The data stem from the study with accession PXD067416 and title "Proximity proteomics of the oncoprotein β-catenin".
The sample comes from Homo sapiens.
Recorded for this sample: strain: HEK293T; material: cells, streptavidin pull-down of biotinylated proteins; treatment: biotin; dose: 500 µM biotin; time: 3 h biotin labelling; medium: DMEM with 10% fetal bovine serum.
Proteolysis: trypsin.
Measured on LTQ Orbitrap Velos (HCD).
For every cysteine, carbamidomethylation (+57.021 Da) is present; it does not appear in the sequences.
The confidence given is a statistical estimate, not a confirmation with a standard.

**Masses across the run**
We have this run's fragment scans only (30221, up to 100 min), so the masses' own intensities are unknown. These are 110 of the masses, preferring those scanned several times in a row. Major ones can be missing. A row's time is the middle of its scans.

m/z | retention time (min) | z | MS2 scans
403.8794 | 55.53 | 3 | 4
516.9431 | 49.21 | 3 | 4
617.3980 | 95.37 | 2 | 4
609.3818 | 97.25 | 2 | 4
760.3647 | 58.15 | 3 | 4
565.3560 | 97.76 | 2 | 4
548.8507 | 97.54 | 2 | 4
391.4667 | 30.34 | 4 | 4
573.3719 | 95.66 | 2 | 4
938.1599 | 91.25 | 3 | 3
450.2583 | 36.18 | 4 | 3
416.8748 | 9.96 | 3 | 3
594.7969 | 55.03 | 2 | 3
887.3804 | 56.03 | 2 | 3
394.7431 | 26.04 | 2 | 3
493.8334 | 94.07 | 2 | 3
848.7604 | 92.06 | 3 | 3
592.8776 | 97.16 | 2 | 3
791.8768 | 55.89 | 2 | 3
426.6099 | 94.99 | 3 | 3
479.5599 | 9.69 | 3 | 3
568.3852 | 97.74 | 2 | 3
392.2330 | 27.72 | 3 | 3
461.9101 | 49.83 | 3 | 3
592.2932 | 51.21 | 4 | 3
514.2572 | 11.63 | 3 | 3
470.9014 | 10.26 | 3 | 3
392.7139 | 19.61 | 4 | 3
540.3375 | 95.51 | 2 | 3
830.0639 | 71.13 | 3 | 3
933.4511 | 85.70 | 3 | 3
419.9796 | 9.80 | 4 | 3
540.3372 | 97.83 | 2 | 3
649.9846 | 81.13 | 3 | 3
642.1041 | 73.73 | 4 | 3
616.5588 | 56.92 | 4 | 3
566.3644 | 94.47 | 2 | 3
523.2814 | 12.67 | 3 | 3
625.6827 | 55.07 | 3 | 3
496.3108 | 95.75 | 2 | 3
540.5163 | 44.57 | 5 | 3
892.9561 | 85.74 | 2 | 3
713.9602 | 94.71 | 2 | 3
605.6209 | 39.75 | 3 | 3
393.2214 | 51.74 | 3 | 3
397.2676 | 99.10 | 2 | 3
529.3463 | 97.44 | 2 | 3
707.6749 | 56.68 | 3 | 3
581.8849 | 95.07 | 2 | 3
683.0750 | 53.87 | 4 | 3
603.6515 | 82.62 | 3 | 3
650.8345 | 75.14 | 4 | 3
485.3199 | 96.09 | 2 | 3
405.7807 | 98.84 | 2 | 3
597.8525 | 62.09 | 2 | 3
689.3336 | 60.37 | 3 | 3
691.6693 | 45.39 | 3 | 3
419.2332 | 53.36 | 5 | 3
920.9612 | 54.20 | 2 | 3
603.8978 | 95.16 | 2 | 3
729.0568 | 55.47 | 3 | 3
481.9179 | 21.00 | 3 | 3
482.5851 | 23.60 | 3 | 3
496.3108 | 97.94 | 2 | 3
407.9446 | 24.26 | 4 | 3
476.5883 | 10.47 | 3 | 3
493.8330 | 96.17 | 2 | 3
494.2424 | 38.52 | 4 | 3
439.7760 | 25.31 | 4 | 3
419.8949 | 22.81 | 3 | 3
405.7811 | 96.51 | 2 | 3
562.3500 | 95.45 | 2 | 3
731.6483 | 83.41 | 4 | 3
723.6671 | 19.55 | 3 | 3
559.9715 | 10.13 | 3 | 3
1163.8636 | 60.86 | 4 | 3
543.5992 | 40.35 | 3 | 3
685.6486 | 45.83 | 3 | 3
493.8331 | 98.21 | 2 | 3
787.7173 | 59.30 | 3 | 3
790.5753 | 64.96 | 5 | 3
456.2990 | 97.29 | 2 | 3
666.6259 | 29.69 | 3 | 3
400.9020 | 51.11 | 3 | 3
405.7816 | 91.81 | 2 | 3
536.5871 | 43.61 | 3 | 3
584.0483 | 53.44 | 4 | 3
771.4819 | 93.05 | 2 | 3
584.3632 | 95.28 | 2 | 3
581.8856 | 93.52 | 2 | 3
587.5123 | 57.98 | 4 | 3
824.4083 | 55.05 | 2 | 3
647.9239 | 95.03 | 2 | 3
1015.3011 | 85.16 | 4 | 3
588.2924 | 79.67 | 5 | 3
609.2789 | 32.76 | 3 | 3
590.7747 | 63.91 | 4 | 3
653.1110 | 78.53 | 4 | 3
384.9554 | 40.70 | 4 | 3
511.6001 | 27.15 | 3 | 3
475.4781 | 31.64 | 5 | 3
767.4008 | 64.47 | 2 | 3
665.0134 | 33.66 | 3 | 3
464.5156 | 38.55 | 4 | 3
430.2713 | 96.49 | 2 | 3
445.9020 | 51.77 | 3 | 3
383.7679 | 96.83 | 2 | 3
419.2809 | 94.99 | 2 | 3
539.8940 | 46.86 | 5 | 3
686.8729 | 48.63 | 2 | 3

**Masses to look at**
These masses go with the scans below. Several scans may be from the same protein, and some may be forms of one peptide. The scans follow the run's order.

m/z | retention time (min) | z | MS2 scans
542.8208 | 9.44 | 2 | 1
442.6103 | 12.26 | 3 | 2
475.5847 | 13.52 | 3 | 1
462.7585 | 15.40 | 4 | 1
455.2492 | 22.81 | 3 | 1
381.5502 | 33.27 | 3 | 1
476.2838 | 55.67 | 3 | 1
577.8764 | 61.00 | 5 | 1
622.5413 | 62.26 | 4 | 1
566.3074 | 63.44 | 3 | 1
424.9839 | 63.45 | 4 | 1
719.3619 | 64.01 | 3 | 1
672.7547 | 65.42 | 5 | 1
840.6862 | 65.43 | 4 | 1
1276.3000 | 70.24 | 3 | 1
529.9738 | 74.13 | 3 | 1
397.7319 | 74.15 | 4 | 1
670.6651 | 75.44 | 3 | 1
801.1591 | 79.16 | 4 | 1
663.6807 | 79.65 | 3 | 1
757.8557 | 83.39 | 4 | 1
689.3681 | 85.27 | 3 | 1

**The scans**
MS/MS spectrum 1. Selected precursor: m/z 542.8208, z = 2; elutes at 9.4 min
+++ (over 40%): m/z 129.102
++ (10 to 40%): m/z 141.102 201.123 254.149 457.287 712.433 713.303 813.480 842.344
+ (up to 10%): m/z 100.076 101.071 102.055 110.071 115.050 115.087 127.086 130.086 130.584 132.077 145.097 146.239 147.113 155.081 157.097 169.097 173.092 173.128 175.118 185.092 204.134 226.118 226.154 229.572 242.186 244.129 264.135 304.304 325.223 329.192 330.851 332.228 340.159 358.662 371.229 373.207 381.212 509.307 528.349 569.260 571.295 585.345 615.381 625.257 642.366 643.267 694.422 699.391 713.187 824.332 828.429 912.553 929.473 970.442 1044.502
Best hit: ATVTPSPVKGK - secure, 99%
Ion assignments:
- y1, 147.113
- y2, 204.134
- y3, 332.228
- y5, 528.349
- y6, 615.381
- y7, 712.433
- y8, 813.480
- y9, 912.553
- b2, 173.092
- b4, 373.207
- y1-H2O, 129.102
- y1-NH3, 130.086
- y7-H2O, 694.422
- b2-H2O, 155.081
- b3-H2O, 254.149
- a2, 145.097
- internal PVK, 325.223
- internal PSPV, 381.212
- internal PSPVK, 509.307

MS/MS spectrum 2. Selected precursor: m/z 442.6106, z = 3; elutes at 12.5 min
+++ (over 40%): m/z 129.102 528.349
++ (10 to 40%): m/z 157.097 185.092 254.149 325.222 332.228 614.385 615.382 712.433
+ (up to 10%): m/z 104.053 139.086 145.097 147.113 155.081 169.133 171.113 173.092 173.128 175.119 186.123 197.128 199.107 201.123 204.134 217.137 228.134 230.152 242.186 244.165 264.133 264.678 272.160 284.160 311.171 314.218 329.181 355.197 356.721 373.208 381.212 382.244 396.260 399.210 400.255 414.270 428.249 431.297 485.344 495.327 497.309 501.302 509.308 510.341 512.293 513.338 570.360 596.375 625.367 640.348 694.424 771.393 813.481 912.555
Compared with scan 1, this peptide measures about 241.18 Da heavier. Recurring here: that scan's y1, y2, y3, y5, y6, y7, y8 and y9. Moved by the same mass: that scan's b2 to 414.270 (b4 here), b4 to 614.385 (b6 here).
Best hit: LKATVTPSPVKGK - secure, 99%
Ion assignments:
- y1, 147.113
- y2, 204.134
- y3, 332.228
- y4, 431.297
- y5, 528.349
- y5^2, 264.678
- y6, 615.382
- y7, 712.433
- y7^2, 356.721
- y8, 813.481
- y9, 912.555
- b2, 242.186
- b4, 414.270
- b5, 513.338
- b6, 614.385
- y1-H2O, 129.102
- y2-H2O, 186.123
- y3-H2O, 314.218
- b4-H2O, 396.260
- b5-H2O, 495.327
- b6-H2O, 596.375
- a5, 485.344
- internal AT-CO, 145.097
- internal AT-H2O, 155.081
- internal PS-CO, 157.097
- internal PV-CO, 169.133
- internal TP-CO, 171.113
- internal AT, 173.092
- internal TV-CO, 173.128
- internal PS, 185.092
- internal PV, 197.128
- internal TP, 199.107
- internal TV, 201.123
- internal ATV-H2O, 254.149
- internal ATV, 272.160
- internal SPV, 284.160
- internal PVK, 325.222
- internal ATVT, 373.208
- internal PSPV, 381.212
- internal PVKG, 382.244
- internal KATV, 400.255
- internal PSPVK, 509.308

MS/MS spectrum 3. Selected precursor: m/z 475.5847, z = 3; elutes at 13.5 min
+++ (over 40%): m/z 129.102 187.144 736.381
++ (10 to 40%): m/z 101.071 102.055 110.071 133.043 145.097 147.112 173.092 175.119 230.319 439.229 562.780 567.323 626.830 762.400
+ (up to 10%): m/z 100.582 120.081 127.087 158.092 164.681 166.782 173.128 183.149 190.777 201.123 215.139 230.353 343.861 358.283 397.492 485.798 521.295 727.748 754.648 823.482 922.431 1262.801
Best hit: TAKGEEEIKTYR - probable, 90%
Ion assignments:
- y1, 175.119
- y3, 439.229
- y4, 567.323
- y9^2, 562.780
- y10^2, 626.830
- b2, 173.092
- y1-NH3, 158.092
- a2, 145.097
- immonium E, 102.055

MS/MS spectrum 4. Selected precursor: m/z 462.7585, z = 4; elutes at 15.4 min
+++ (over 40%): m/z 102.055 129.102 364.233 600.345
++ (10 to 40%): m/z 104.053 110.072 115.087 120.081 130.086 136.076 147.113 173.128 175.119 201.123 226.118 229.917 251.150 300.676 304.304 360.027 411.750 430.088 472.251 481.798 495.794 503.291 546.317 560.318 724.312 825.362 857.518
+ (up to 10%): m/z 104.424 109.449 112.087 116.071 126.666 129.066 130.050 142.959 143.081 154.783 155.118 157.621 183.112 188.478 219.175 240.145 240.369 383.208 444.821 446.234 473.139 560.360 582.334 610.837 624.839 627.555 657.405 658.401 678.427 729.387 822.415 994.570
Best hit: ERVARPLPAEEPERAK - probable, 90%
Ion assignments:
- y1, 147.113
- y4, 503.291
- y5, 600.345
- y5^2, 300.676
- y6, 729.387
- b7^2, 411.750
- b9^2, 495.794
- b10^2, 560.318
- b11^2, 624.839
- y1-H2O, 129.102
- y1-NH3, 130.086
- y2-NH3, 201.123
- y5-H2O, 582.334
- a1, 102.055
- immonium R-NH3, 112.087

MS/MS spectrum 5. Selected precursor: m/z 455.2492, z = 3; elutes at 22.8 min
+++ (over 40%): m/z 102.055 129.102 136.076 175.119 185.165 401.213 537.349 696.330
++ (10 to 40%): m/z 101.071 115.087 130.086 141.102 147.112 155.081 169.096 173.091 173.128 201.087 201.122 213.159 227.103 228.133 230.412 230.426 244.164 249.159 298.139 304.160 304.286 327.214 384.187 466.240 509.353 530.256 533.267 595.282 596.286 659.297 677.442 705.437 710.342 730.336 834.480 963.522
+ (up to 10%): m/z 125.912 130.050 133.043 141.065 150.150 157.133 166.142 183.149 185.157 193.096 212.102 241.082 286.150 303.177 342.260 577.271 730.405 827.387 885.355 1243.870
Best hit: VARPLPAEEPER - secure, 99%
Ion assignments:
- y1, 175.119
- y2, 304.160
- y3, 401.213
- y4, 530.256
- y5, 659.297
- y6, 730.336
- y7, 827.387
- b3, 327.214
- b5, 537.349
- b7, 705.437
- b8, 834.480
- b9, 963.522
- y2-H2O, 286.150
- y3-NH3, 384.187
- a5, 509.353
- a7, 677.442
- internal PAE, 298.139
- immonium E, 102.055

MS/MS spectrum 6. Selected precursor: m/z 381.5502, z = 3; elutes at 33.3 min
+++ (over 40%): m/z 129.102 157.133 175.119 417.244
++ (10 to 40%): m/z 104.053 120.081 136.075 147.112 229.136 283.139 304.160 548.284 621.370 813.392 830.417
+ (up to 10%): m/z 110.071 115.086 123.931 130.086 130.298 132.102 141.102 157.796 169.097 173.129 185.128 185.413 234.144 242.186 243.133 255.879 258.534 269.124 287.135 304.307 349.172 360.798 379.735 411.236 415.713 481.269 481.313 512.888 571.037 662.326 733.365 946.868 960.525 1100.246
Best hit: ALKPANMLER - secure, 99%
Ion assignments:
- y1, 175.119
- y2, 304.160
- y3, 417.244
- y4, 548.284
- y5, 662.326
- y6, 733.365
- y7, 830.417
- y7^2, 415.713
- b2, 185.128
- b5, 481.313
- y2-NH3, 287.135
- y7-NH3, 813.392
- b8-H2O^2, 411.236
- a2, 157.133
- internal PA-CO, 141.102
- internal PA, 169.097
- internal LK, 242.186
- internal LE, 243.133
- internal PAN, 283.139
- immonium M, 104.053

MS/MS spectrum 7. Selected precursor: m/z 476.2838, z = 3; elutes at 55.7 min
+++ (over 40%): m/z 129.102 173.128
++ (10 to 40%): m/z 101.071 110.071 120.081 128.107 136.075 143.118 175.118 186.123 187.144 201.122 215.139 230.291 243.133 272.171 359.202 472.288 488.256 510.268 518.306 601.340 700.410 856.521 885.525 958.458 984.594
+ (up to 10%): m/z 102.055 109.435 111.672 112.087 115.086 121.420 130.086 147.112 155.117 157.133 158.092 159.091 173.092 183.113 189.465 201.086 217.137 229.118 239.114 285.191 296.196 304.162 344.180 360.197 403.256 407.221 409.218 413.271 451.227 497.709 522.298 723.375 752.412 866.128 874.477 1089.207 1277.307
Best hit: VTLEVGKVIQQGR - secure, 99%
Ion assignments:
- y1, 175.118
- y3, 360.197
- y4, 488.256
- y5, 601.340
- y6, 700.410
- y8, 885.525
- y9, 984.594
- b2, 201.122
- y1-NH3, 158.092
- b2-H2O, 183.113
- b3-H2O, 296.196
- a2, 173.128
- internal VGK, 285.191
- internal TLE, 344.180
- immonium Q, 101.071
- immonium E, 102.055
- immonium R-NH3, 112.087
Probably co-isolated: GITHIGYTDLPSR, charge 3, m/z 477.25; its peaks: y3 359.202, b4 409.218, y4 472.288, b9 958.458

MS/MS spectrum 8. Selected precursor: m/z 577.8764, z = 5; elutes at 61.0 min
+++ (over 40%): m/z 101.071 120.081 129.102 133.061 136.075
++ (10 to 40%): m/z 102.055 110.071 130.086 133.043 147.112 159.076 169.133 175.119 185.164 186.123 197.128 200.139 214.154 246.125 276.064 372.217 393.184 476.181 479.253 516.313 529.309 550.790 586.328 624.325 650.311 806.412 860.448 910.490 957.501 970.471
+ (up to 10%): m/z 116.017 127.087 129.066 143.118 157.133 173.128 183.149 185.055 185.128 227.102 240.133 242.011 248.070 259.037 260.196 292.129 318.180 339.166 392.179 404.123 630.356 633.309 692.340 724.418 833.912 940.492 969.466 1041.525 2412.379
Best hit: DCQLNAHKDHQYQFLEDAVRNQR - probable, 90%
Ion assignments:
- y1, 175.119
- y6^2, 372.217
- y9^2, 550.790
- y10^2, 624.325
- y13^2, 833.912
- b2, 276.064
- b3, 404.123
- y8-NH3, 970.471
- a2, 248.070
- immonium Q, 101.071
- immonium E, 102.055
- immonium H, 110.071
- immonium F, 120.081
- immonium C(cam), 133.043
- immonium Y, 136.075

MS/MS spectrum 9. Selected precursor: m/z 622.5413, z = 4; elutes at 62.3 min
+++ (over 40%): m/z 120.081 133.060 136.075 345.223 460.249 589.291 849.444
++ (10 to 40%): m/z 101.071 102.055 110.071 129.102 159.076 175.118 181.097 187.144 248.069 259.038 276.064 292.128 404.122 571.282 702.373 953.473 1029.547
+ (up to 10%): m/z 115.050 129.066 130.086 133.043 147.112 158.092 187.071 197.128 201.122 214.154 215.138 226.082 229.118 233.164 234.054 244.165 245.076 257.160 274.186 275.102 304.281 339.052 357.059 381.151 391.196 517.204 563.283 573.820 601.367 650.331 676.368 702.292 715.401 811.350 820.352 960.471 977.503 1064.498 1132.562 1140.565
Relative to scan 8, this peptide measures about 398.21 Da lighter. The peaks in common include that scan's b2, b3 and y1.
Best hit: DCQLNAHKDHQYQFLEDAVR - secure, 99%
Ion assignments:
- y1, 175.118
- y2, 274.186
- y3, 345.223
- y4, 460.249
- y5, 589.291
- y6, 702.373
- y7, 849.444
- y8, 977.503
- y9, 1140.565
- b2, 276.064
- b3, 404.122
- b4, 517.204
- b6, 702.292
- y1-NH3, 158.092
- y2-NH3, 257.160
- y5-H2O, 571.282
- y8-NH3, 960.471
- a2, 248.069
- internal DA-CO, 159.076
- internal DA, 187.071
- internal ED, 245.076
- internal QY, 292.128
- internal DHQ, 381.151
- immonium Q, 101.071
- immonium E, 102.055
- immonium H, 110.071
- immonium F, 120.081
- immonium C(cam), 133.043
- immonium Y, 136.075

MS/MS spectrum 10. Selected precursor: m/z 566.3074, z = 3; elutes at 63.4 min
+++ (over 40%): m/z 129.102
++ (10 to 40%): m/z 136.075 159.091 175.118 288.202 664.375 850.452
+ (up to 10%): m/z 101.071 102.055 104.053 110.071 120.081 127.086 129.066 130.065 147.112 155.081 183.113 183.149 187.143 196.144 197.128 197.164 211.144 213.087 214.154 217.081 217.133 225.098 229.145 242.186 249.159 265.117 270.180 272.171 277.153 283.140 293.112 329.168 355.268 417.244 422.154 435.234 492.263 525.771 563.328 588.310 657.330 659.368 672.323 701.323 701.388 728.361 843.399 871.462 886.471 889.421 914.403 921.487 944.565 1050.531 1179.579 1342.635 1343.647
Best hit: LKIYEEAWTKYPR - secure, 99%
Ion assignments:
- y1, 175.118
- y2, 272.171
- y3, 435.234
- y4, 563.328
- y5, 664.375
- y6, 850.452
- y7, 921.487
- y8, 1050.531
- y8^2, 525.771
- y9, 1179.579
- y10, 1342.635
- y11^2, 728.361
- b2, 242.186
- b3, 355.268
- internal YEE, 422.154
- immonium E, 102.055
- immonium Y, 136.075
- immonium W, 159.091
- y10 13C, 1343.647

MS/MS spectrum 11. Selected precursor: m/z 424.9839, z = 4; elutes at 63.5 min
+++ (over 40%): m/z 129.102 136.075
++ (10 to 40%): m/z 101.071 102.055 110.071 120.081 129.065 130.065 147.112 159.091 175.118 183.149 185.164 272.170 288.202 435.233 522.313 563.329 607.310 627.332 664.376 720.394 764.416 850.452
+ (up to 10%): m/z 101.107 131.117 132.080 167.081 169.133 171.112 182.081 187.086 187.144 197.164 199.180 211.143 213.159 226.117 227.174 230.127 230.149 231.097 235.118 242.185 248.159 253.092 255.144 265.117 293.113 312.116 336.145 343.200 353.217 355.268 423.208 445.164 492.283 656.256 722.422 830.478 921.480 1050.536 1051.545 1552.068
The same neutral mass as scan 10, at another charge and at about the same time. The peaks in common include scan 10's b3, y1, y2, y3, y4, y5, y6 and y8.
Best hit: LKIYEEAWTKYPR - secure, 99%
Ion assignments:
- y1, 175.118
- y2, 272.170
- y3, 435.233
- y4, 563.329
- y5, 664.376
- y6, 850.452
- y8, 1050.536
- b2, 242.185
- b3, 355.268
- y2-NH3, 255.144
- b3-H2O^2, 169.133
- immonium K, 101.107
- immonium E, 102.055
- immonium Y, 136.075
- immonium W, 159.091

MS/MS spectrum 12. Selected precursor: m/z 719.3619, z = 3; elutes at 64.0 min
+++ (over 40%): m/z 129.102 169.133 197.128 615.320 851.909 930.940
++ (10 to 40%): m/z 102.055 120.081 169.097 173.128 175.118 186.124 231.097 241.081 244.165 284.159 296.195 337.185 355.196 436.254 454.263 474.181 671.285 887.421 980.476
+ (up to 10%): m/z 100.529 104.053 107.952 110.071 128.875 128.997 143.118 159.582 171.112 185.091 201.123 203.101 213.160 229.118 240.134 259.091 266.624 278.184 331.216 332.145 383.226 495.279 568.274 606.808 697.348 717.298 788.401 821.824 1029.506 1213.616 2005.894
Best hit: VPVSAPSSSDPWTGRELTNR - probable, 90%
Ion assignments:
- y1, 175.118
- y10^2, 615.320
- y15^2, 851.909
- y16^2, 887.421
- y17^2, 930.940
- y18^2, 980.476
- b2, 197.128
- b3, 296.195
- b4, 383.226
- b5, 454.263
- y10-NH3^2, 606.808
- b3-H2O, 278.184
- b5-H2O, 436.254
- a2, 169.133
- internal AP, 169.097
- internal PS, 185.091
- internal PVS, 284.159
- internal PVSA, 355.196
- internal PSSSD, 474.181
- immonium E, 102.055

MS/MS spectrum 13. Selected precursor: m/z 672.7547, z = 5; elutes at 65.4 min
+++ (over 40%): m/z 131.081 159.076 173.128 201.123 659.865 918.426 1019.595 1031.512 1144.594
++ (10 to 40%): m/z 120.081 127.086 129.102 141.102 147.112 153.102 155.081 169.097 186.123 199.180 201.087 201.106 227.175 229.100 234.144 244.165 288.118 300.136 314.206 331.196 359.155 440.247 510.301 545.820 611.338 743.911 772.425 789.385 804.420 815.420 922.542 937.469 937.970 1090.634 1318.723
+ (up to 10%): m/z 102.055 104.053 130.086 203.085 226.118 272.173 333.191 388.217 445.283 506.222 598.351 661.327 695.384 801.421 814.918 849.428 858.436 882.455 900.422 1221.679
Best hit: SAEAFGKIVAERPGTNSTGPAPMAPPRAPGPLSK - secure, 99%
Ion assignments:
- y1, 147.112
- y2, 234.144
- y6, 598.351
- y9, 922.542
- y10, 1019.595
- y10^2, 510.301
- y11, 1090.634
- y11^2, 545.820
- y12, 1221.679
- y12^2, 611.338
- y13, 1318.723
- y13^2, 659.865
- y13^3, 440.247
- y14^2, 695.384
- y15^2, 743.911
- y16^2, 772.425
- b2, 159.076
- b3, 288.118
- b4, 359.155
- b5, 506.222
- b8, 804.420
- b16^2, 814.918
- b17^2, 858.436
- b19^2, 937.469
- y1-H2O, 129.102
- y1-NH3, 130.086
- b17-H2O^2, 849.428
- a2, 131.081
- internal PG-CO, 127.086
- internal PA-CO, 141.102
- internal PG, 155.081
- internal PA, 169.097
- internal LS-CO, 173.128
- internal GK, 186.123
- internal AE, 201.087
- internal PM-CO, 201.106
- internal LS, 201.123
- internal MA, 203.085
- internal GPA, 226.118
- internal PM, 229.100
- internal APM, 300.136
- internal FGK, 333.191
- immonium E, 102.055
- immonium M, 104.053
- immonium F, 120.081
- b16^2 13C, 815.420
- b19^2 13C, 937.970

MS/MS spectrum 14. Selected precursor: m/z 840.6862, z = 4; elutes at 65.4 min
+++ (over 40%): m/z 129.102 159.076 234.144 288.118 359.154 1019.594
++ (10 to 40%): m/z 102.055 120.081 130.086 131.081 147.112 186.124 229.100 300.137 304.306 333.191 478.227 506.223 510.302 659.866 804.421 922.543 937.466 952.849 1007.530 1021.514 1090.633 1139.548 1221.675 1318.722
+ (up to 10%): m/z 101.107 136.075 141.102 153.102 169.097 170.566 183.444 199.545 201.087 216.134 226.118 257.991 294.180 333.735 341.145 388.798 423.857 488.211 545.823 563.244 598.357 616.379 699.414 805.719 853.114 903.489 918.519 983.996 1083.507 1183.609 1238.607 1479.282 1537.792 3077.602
Same neutral mass as scan 13, in a different charge state and at about the same time. The peaks in common include that scan's y9, y10, y10^2, y11, y11^2, y12, y13 and y13^2.
Best hit: SAEAFGKIVAERPGTNSTGPAPMAPPRAPGPLSK - probable, 90%
Ion assignments:
- y1, 147.112
- y2, 234.144
- y6, 598.357
- y9, 922.543
- y10, 1019.594
- y10^2, 510.302
- y11, 1090.633
- y11^2, 545.823
- y12, 1221.675
- y13, 1318.722
- y13^2, 659.866
- b2, 159.076
- b3, 288.118
- b4, 359.154
- b5, 506.223
- b6, 563.244
- b8, 804.421
- b9, 903.489
- b19^2, 937.466
- b21^2, 1021.514
- y1-H2O, 129.102
- y1-NH3, 130.086
- y2-H2O, 216.134
- b4-H2O, 341.145
- b5-H2O, 488.211
- a2, 131.081
- a5, 478.227
- internal PA-CO, 141.102
- internal PA, 169.097
- internal GK, 186.124
- internal AE, 201.087
- internal GPA, 226.118
- internal PM, 229.100
- internal APM, 300.137
- internal FGK, 333.191
- immonium K, 101.107
- immonium E, 102.055
- immonium F, 120.081

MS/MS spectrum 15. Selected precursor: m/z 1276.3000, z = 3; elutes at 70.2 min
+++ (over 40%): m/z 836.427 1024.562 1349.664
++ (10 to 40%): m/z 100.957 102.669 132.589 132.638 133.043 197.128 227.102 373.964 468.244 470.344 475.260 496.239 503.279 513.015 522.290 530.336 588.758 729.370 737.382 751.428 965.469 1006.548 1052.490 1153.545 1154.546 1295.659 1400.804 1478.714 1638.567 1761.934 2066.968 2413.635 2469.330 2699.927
Best hit: SSVKTPEPVVPTAPELQPSTSTDQ[Deamidated]PVTSEPTYQATR - uncertain, 40%; alternatively SSVKTPEPVVPTAPELQPSTSTDQPVTSEPTYQATR via the M+1 peak - outside chance, 35%; alternatively SSVKTPEPVVPTAPELQ[Deamidated]PSTSTDQPVTSEPTYQATR - outside chance, 15%; alternatively something unlisted - outside chance, 10%
Ion assignments for the leading candidate:
- y4, 475.260
- y7, 836.427
- y8, 965.469
- y9, 1052.490
- y10, 1153.545
- y12, 1349.664
- y13, 1478.714
- y19, 2066.968
- y21^2, 1154.546
- b5, 503.279
- b7, 729.370
- b10, 1024.562
- b10-H2O, 1006.548
- internal PV, 197.128
- internal PE, 227.102
- internal PELQ, 468.244
- internal PTAPE, 496.239
- internal PEPVV, 522.290

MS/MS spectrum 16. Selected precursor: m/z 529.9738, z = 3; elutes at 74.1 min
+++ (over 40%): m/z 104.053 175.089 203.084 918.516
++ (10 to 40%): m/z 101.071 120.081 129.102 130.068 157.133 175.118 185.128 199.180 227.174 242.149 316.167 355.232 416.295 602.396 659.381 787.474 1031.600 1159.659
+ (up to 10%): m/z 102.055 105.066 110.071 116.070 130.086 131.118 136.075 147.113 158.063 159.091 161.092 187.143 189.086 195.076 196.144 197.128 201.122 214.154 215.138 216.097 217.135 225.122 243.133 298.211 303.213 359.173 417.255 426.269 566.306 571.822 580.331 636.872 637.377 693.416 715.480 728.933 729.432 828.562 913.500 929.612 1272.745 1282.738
Best hit: MAILQIMKELNKR - secure, 99%
Ion assignments:
- y1, 175.118
- y2, 303.213
- y3, 417.255
- y5, 659.381
- y6, 787.474
- y7, 918.516
- y8, 1031.600
- y9, 1159.659
- y9^2, 580.331
- y10, 1272.745
- y10^2, 636.872
- y11^2, 693.416
- y12^2, 728.933
- b2, 203.084
- b3, 316.167
- y9-NH3^2, 571.822
- a2, 175.089
- internal AI-CO, 157.133
- internal AI, 185.128
- internal IL-CO, 199.180
- internal LQ-CO, 214.154
- internal EL-CO, 215.138
- internal EL-H2O, 225.122
- internal IL, 227.174
- internal LQ, 242.149
- internal EL, 243.133
- internal AIL, 298.211
- internal ILQ, 355.232
- internal AILQ, 426.269
- immonium Q, 101.071
- immonium E, 102.055
- immonium M, 104.053
- y10^2 13C, 637.377
- y12^2 13C, 729.432

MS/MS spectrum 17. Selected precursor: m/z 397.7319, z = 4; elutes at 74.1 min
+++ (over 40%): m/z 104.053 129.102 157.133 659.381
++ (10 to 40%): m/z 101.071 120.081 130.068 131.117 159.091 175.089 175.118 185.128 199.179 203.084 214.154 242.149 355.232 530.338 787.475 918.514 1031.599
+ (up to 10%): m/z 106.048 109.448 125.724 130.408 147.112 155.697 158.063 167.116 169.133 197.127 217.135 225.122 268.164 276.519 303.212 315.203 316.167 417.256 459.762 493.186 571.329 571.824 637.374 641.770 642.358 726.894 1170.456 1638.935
The same neutral mass as scan 16, at another charge and at about the same time. The peaks in common include that scan's b3, y1, y2, y3, y5, y6, y7 and y8.
Best hit: MAILQIMKELNKR - secure, 99%
Ion assignments:
- y1, 175.118
- y2, 303.212
- y3, 417.256
- y4, 530.338
- y5, 659.381
- y6, 787.475
- y7, 918.514
- y7^2, 459.762
- y8, 1031.599
- b2, 203.084
- b3, 316.167
- y5-NH3, 642.358
- y9-H2O^2, 571.329
- y9-NH3^2, 571.824
- a2, 175.089
- internal AI-CO, 157.133
- internal AI, 185.128
- internal LQ-CO, 214.154
- internal LQ, 242.149
- internal ILQ, 355.232
- immonium Q, 101.071
- immonium M, 104.053

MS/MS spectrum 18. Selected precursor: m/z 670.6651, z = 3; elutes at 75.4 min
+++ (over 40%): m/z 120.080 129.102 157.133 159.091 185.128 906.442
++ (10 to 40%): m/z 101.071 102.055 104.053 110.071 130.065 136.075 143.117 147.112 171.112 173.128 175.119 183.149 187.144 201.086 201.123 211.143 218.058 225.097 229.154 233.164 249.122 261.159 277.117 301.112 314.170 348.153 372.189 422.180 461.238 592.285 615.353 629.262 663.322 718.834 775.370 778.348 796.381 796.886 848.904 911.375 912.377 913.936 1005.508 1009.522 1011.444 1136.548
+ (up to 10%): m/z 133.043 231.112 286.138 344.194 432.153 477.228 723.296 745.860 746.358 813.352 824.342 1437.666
Best hit: LAEFLGDQMVKDAGLSCR - secure, 99%
Ion assignments:
- y1, 175.119
- y3, 422.180
- y5, 592.285
- y6, 663.322
- y7, 778.348
- y8, 906.442
- y9, 1005.508
- y10, 1136.548
- y13^2, 718.834
- y14^2, 775.370
- y15^2, 848.904
- b2, 185.128
- b3, 314.170
- b4, 461.238
- a2, 157.133
- internal LG-CO, 143.117
- internal LG, 171.112
- internal LS-CO, 173.128
- internal AE, 201.086
- internal LS, 201.123
- internal FL-CO, 233.164
- internal EF-CO, 249.122
- internal FL, 261.159
- internal EF, 277.117
- internal LGD, 286.138
- internal GDQ, 301.112
- internal AEF, 348.153
- internal KDAG, 372.189
- internal GDQM, 432.153
- immonium Q, 101.071
- immonium E, 102.055
- immonium M, 104.053
- immonium F, 120.080
- immonium C(cam), 133.043

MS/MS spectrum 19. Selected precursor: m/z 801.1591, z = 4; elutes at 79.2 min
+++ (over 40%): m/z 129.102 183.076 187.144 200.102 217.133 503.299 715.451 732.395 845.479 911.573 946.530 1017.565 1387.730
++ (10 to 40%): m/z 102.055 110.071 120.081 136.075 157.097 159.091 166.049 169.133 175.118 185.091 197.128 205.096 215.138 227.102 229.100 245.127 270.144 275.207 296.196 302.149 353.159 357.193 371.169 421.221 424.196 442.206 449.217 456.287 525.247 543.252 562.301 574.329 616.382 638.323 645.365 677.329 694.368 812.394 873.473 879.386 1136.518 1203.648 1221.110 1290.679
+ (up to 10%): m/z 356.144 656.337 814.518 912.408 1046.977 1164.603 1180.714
Best hit: AQPFGFIDSDTDAEEERIPATPVVIPMKK - probable, 90%
Ion assignments:
- y2, 275.207
- y4, 503.299
- y5, 616.382
- y6, 715.451
- y7, 814.518
- y8, 911.573
- y8^2, 456.287
- y11, 1180.714
- y22^2, 1221.110
- b2, 200.102
- y1-H2O, 129.102
- y15-H2O^2, 845.479
- b2-NH3, 183.076
- internal PAT, 270.144
- internal PVV, 296.196
- internal PFG, 302.149
- internal PMK, 357.193
- internal PFGF, 449.217
- internal PFGFI, 562.301
- internal PFGFID, 677.329
- immonium E, 102.055
- immonium F, 120.081

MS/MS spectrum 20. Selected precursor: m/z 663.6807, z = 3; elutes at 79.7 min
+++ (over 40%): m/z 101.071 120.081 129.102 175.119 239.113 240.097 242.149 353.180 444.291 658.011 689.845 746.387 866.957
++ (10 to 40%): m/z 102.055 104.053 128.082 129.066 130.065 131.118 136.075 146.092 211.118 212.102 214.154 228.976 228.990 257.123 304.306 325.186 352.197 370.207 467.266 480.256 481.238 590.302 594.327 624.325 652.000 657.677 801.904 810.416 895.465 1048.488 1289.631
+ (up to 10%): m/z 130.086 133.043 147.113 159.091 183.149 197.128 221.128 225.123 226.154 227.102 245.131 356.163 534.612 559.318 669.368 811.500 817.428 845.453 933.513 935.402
Best hit: QQLQLMAQDAFRDVGIR - secure, 99%
Ion assignments:
- y1, 175.119
- y4, 444.291
- y5, 559.318
- y8^2, 467.266
- y11^2, 624.325
- y12^2, 689.845
- y13^2, 746.387
- y14^2, 810.416
- y15^2, 866.957
- b2, 257.123
- b3, 370.207
- y7-NH3, 845.453
- y14-NH3^2, 801.904
- b2-H2O, 239.113
- b2-NH3, 240.097
- b3-H2O, 352.197
- b3-NH3, 353.180
- b4-H2O, 480.256
- b4-NH3, 481.238
- b5-NH3, 594.327
- a1, 101.071
- precursor-H2O^3, 657.677
- precursor-NH3^3, 658.011
- internal QL-CO, 214.154
- internal QL, 242.149
- internal LM, 245.131
- immonium M, 104.053
- immonium F, 120.081

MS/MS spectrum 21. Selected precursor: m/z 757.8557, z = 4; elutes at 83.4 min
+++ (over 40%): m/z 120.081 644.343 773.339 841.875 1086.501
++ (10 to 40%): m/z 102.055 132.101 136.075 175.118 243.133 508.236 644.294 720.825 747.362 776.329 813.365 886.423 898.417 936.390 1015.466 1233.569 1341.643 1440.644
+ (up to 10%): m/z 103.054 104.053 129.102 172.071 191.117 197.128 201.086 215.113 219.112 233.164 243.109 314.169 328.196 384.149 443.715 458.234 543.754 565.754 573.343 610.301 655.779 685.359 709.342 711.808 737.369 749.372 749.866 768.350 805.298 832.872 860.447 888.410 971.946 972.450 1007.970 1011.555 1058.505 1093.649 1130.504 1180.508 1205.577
Best hit: ERTAADELEAFLGGGAPGGRHPGGGDYEEL - probable, 90%
Ion assignments:
- y1, 132.101
- y9, 936.390
- y14, 1440.644
- y14^2, 720.825
- y17^2, 813.365
- y18^2, 841.875
- y19^2, 898.417
- y20^2, 971.946
- b4, 458.234
- b6, 644.294
- b7, 773.339
- b8, 886.423
- b8^2, 443.715
- b9, 1015.466
- b9^2, 508.236
- b10, 1086.501
- b10^2, 543.754
- b11, 1233.569
- y2-H2O, 243.133
- y18-H2O^2, 832.872
- a1, 102.055
- a10, 1058.505
- a11, 1205.577
- internal GGG, 172.071
- internal AF-CO, 191.117
- internal EA, 201.086
- internal AF, 219.112
- internal GGGA, 243.109
- internal LEA, 314.169
- internal PGGGD, 384.149
- immonium F, 120.081
- immonium Y, 136.075
- y20^2 13C, 972.450

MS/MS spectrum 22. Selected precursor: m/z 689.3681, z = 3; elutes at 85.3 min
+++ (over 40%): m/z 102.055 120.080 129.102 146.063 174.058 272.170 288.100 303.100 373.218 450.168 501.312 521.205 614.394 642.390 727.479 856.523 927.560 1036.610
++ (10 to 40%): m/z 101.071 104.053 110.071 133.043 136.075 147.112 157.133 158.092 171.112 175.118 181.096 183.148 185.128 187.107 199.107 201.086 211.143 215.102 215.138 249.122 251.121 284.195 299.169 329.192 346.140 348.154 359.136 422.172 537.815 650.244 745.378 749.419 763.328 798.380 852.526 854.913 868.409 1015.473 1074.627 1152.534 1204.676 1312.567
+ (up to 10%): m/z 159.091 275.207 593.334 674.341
Best hit: DVMASAALAAEPSPLPGSLIR - probable, 90%
Ion assignments:
- y1, 175.118
- y6, 642.390
- y8, 852.526
- y10, 1036.610
- b2, 215.102
- b3, 346.140
- y1-NH3, 158.092
- a2, 187.107
- immonium E, 102.055
- immonium M, 104.053

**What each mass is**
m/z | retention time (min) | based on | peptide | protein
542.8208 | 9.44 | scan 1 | ATVTPSPVKGK | NUCKS1
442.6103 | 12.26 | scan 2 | LKATVTPSPVKGK | NUCKS1
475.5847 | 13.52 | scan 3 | TAKGEEEIKTYR | PHIP
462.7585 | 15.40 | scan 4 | ERVARPLPAEEPERAK | DNMT1
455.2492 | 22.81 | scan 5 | VARPLPAEEPER | DNMT1
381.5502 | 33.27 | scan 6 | ALKPANMLER | NAA15
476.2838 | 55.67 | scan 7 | VTLEVGKVIQQGR | EDF1
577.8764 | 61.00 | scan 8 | DCQLNAHKDHQYQFLEDAVRNQR | TRIM28
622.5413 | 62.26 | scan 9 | DCQLNAHKDHQYQFLEDAVR | TRIM28
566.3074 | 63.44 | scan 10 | LKIYEEAWTKYPR | NAA15
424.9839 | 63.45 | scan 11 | LKIYEEAWTKYPR | NAA15
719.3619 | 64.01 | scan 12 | VPVSAPSSSDPWTGRELTNR | CBL
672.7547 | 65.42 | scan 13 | SAEAFGKIVAERPGTNSTGPAPMAPPRAPGPLSK | TRIM28
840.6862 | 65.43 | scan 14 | SAEAFGKIVAERPGTNSTGPAPMAPPRAPGPLSK | TRIM28
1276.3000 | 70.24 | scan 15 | SSVKTPEPVVPTAPELQPSTSTDQ[Deamidated]PVTSEPTYQATR (modification uncertain) | MDC1
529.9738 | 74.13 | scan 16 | MAILQIMKELNKR | TRIM28
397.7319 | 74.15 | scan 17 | MAILQIMKELNKR | TRIM28
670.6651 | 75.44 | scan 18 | LAEFLGDQMVKDAGLSCR | POLE
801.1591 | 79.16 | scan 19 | AQPFGFIDSDTDAEEERIPATPVVIPMKK | MDC1
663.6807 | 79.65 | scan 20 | QQLQLMAQDAFRDVGIR | DAXX
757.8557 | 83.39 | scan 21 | ERTAADELEAFLGGGAPGGRHPGGGDYEEL | RABL6
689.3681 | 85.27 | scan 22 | DVMASAALAAEPSPLPGSLIR | FSAF1

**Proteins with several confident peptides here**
- Scans 1 and 2: 2 peptides of Nuclear ubiquitous casein and cyclin-dependent kinase substrate 1 (NUCKS1, Q9H1E3). These scans cover residues 174-186 of its 243 residues.
- Scans 4 and 5: 2 peptides of DNA (cytosine-5)-methyltransferase 1 (DNMT1, P26358). These scans cover residues 211-226 of its 1616 residues.
- Scans 6, 10 and 11: 2 peptides of N-alpha-acetyltransferase 15, NatA auxiliary subunit (NAA15, Q9BXJ9). These scans cover residues 267-289 of its 866 residues.
- Scans 8, 9, 13, 14, 16 and 17: 4 peptides of Transcription intermediary factor 1-beta (TRIM28, Q13263). These scans cover residues 231-253, 297-309 and 401-434 of its 835 residues.
- Scans 15 and 19: 2 peptides of Mediator of DNA damage checkpoint protein 1 (MDC1, Q14676). These scans cover residues 321-349 and 1235-1270 of its 2089 residues.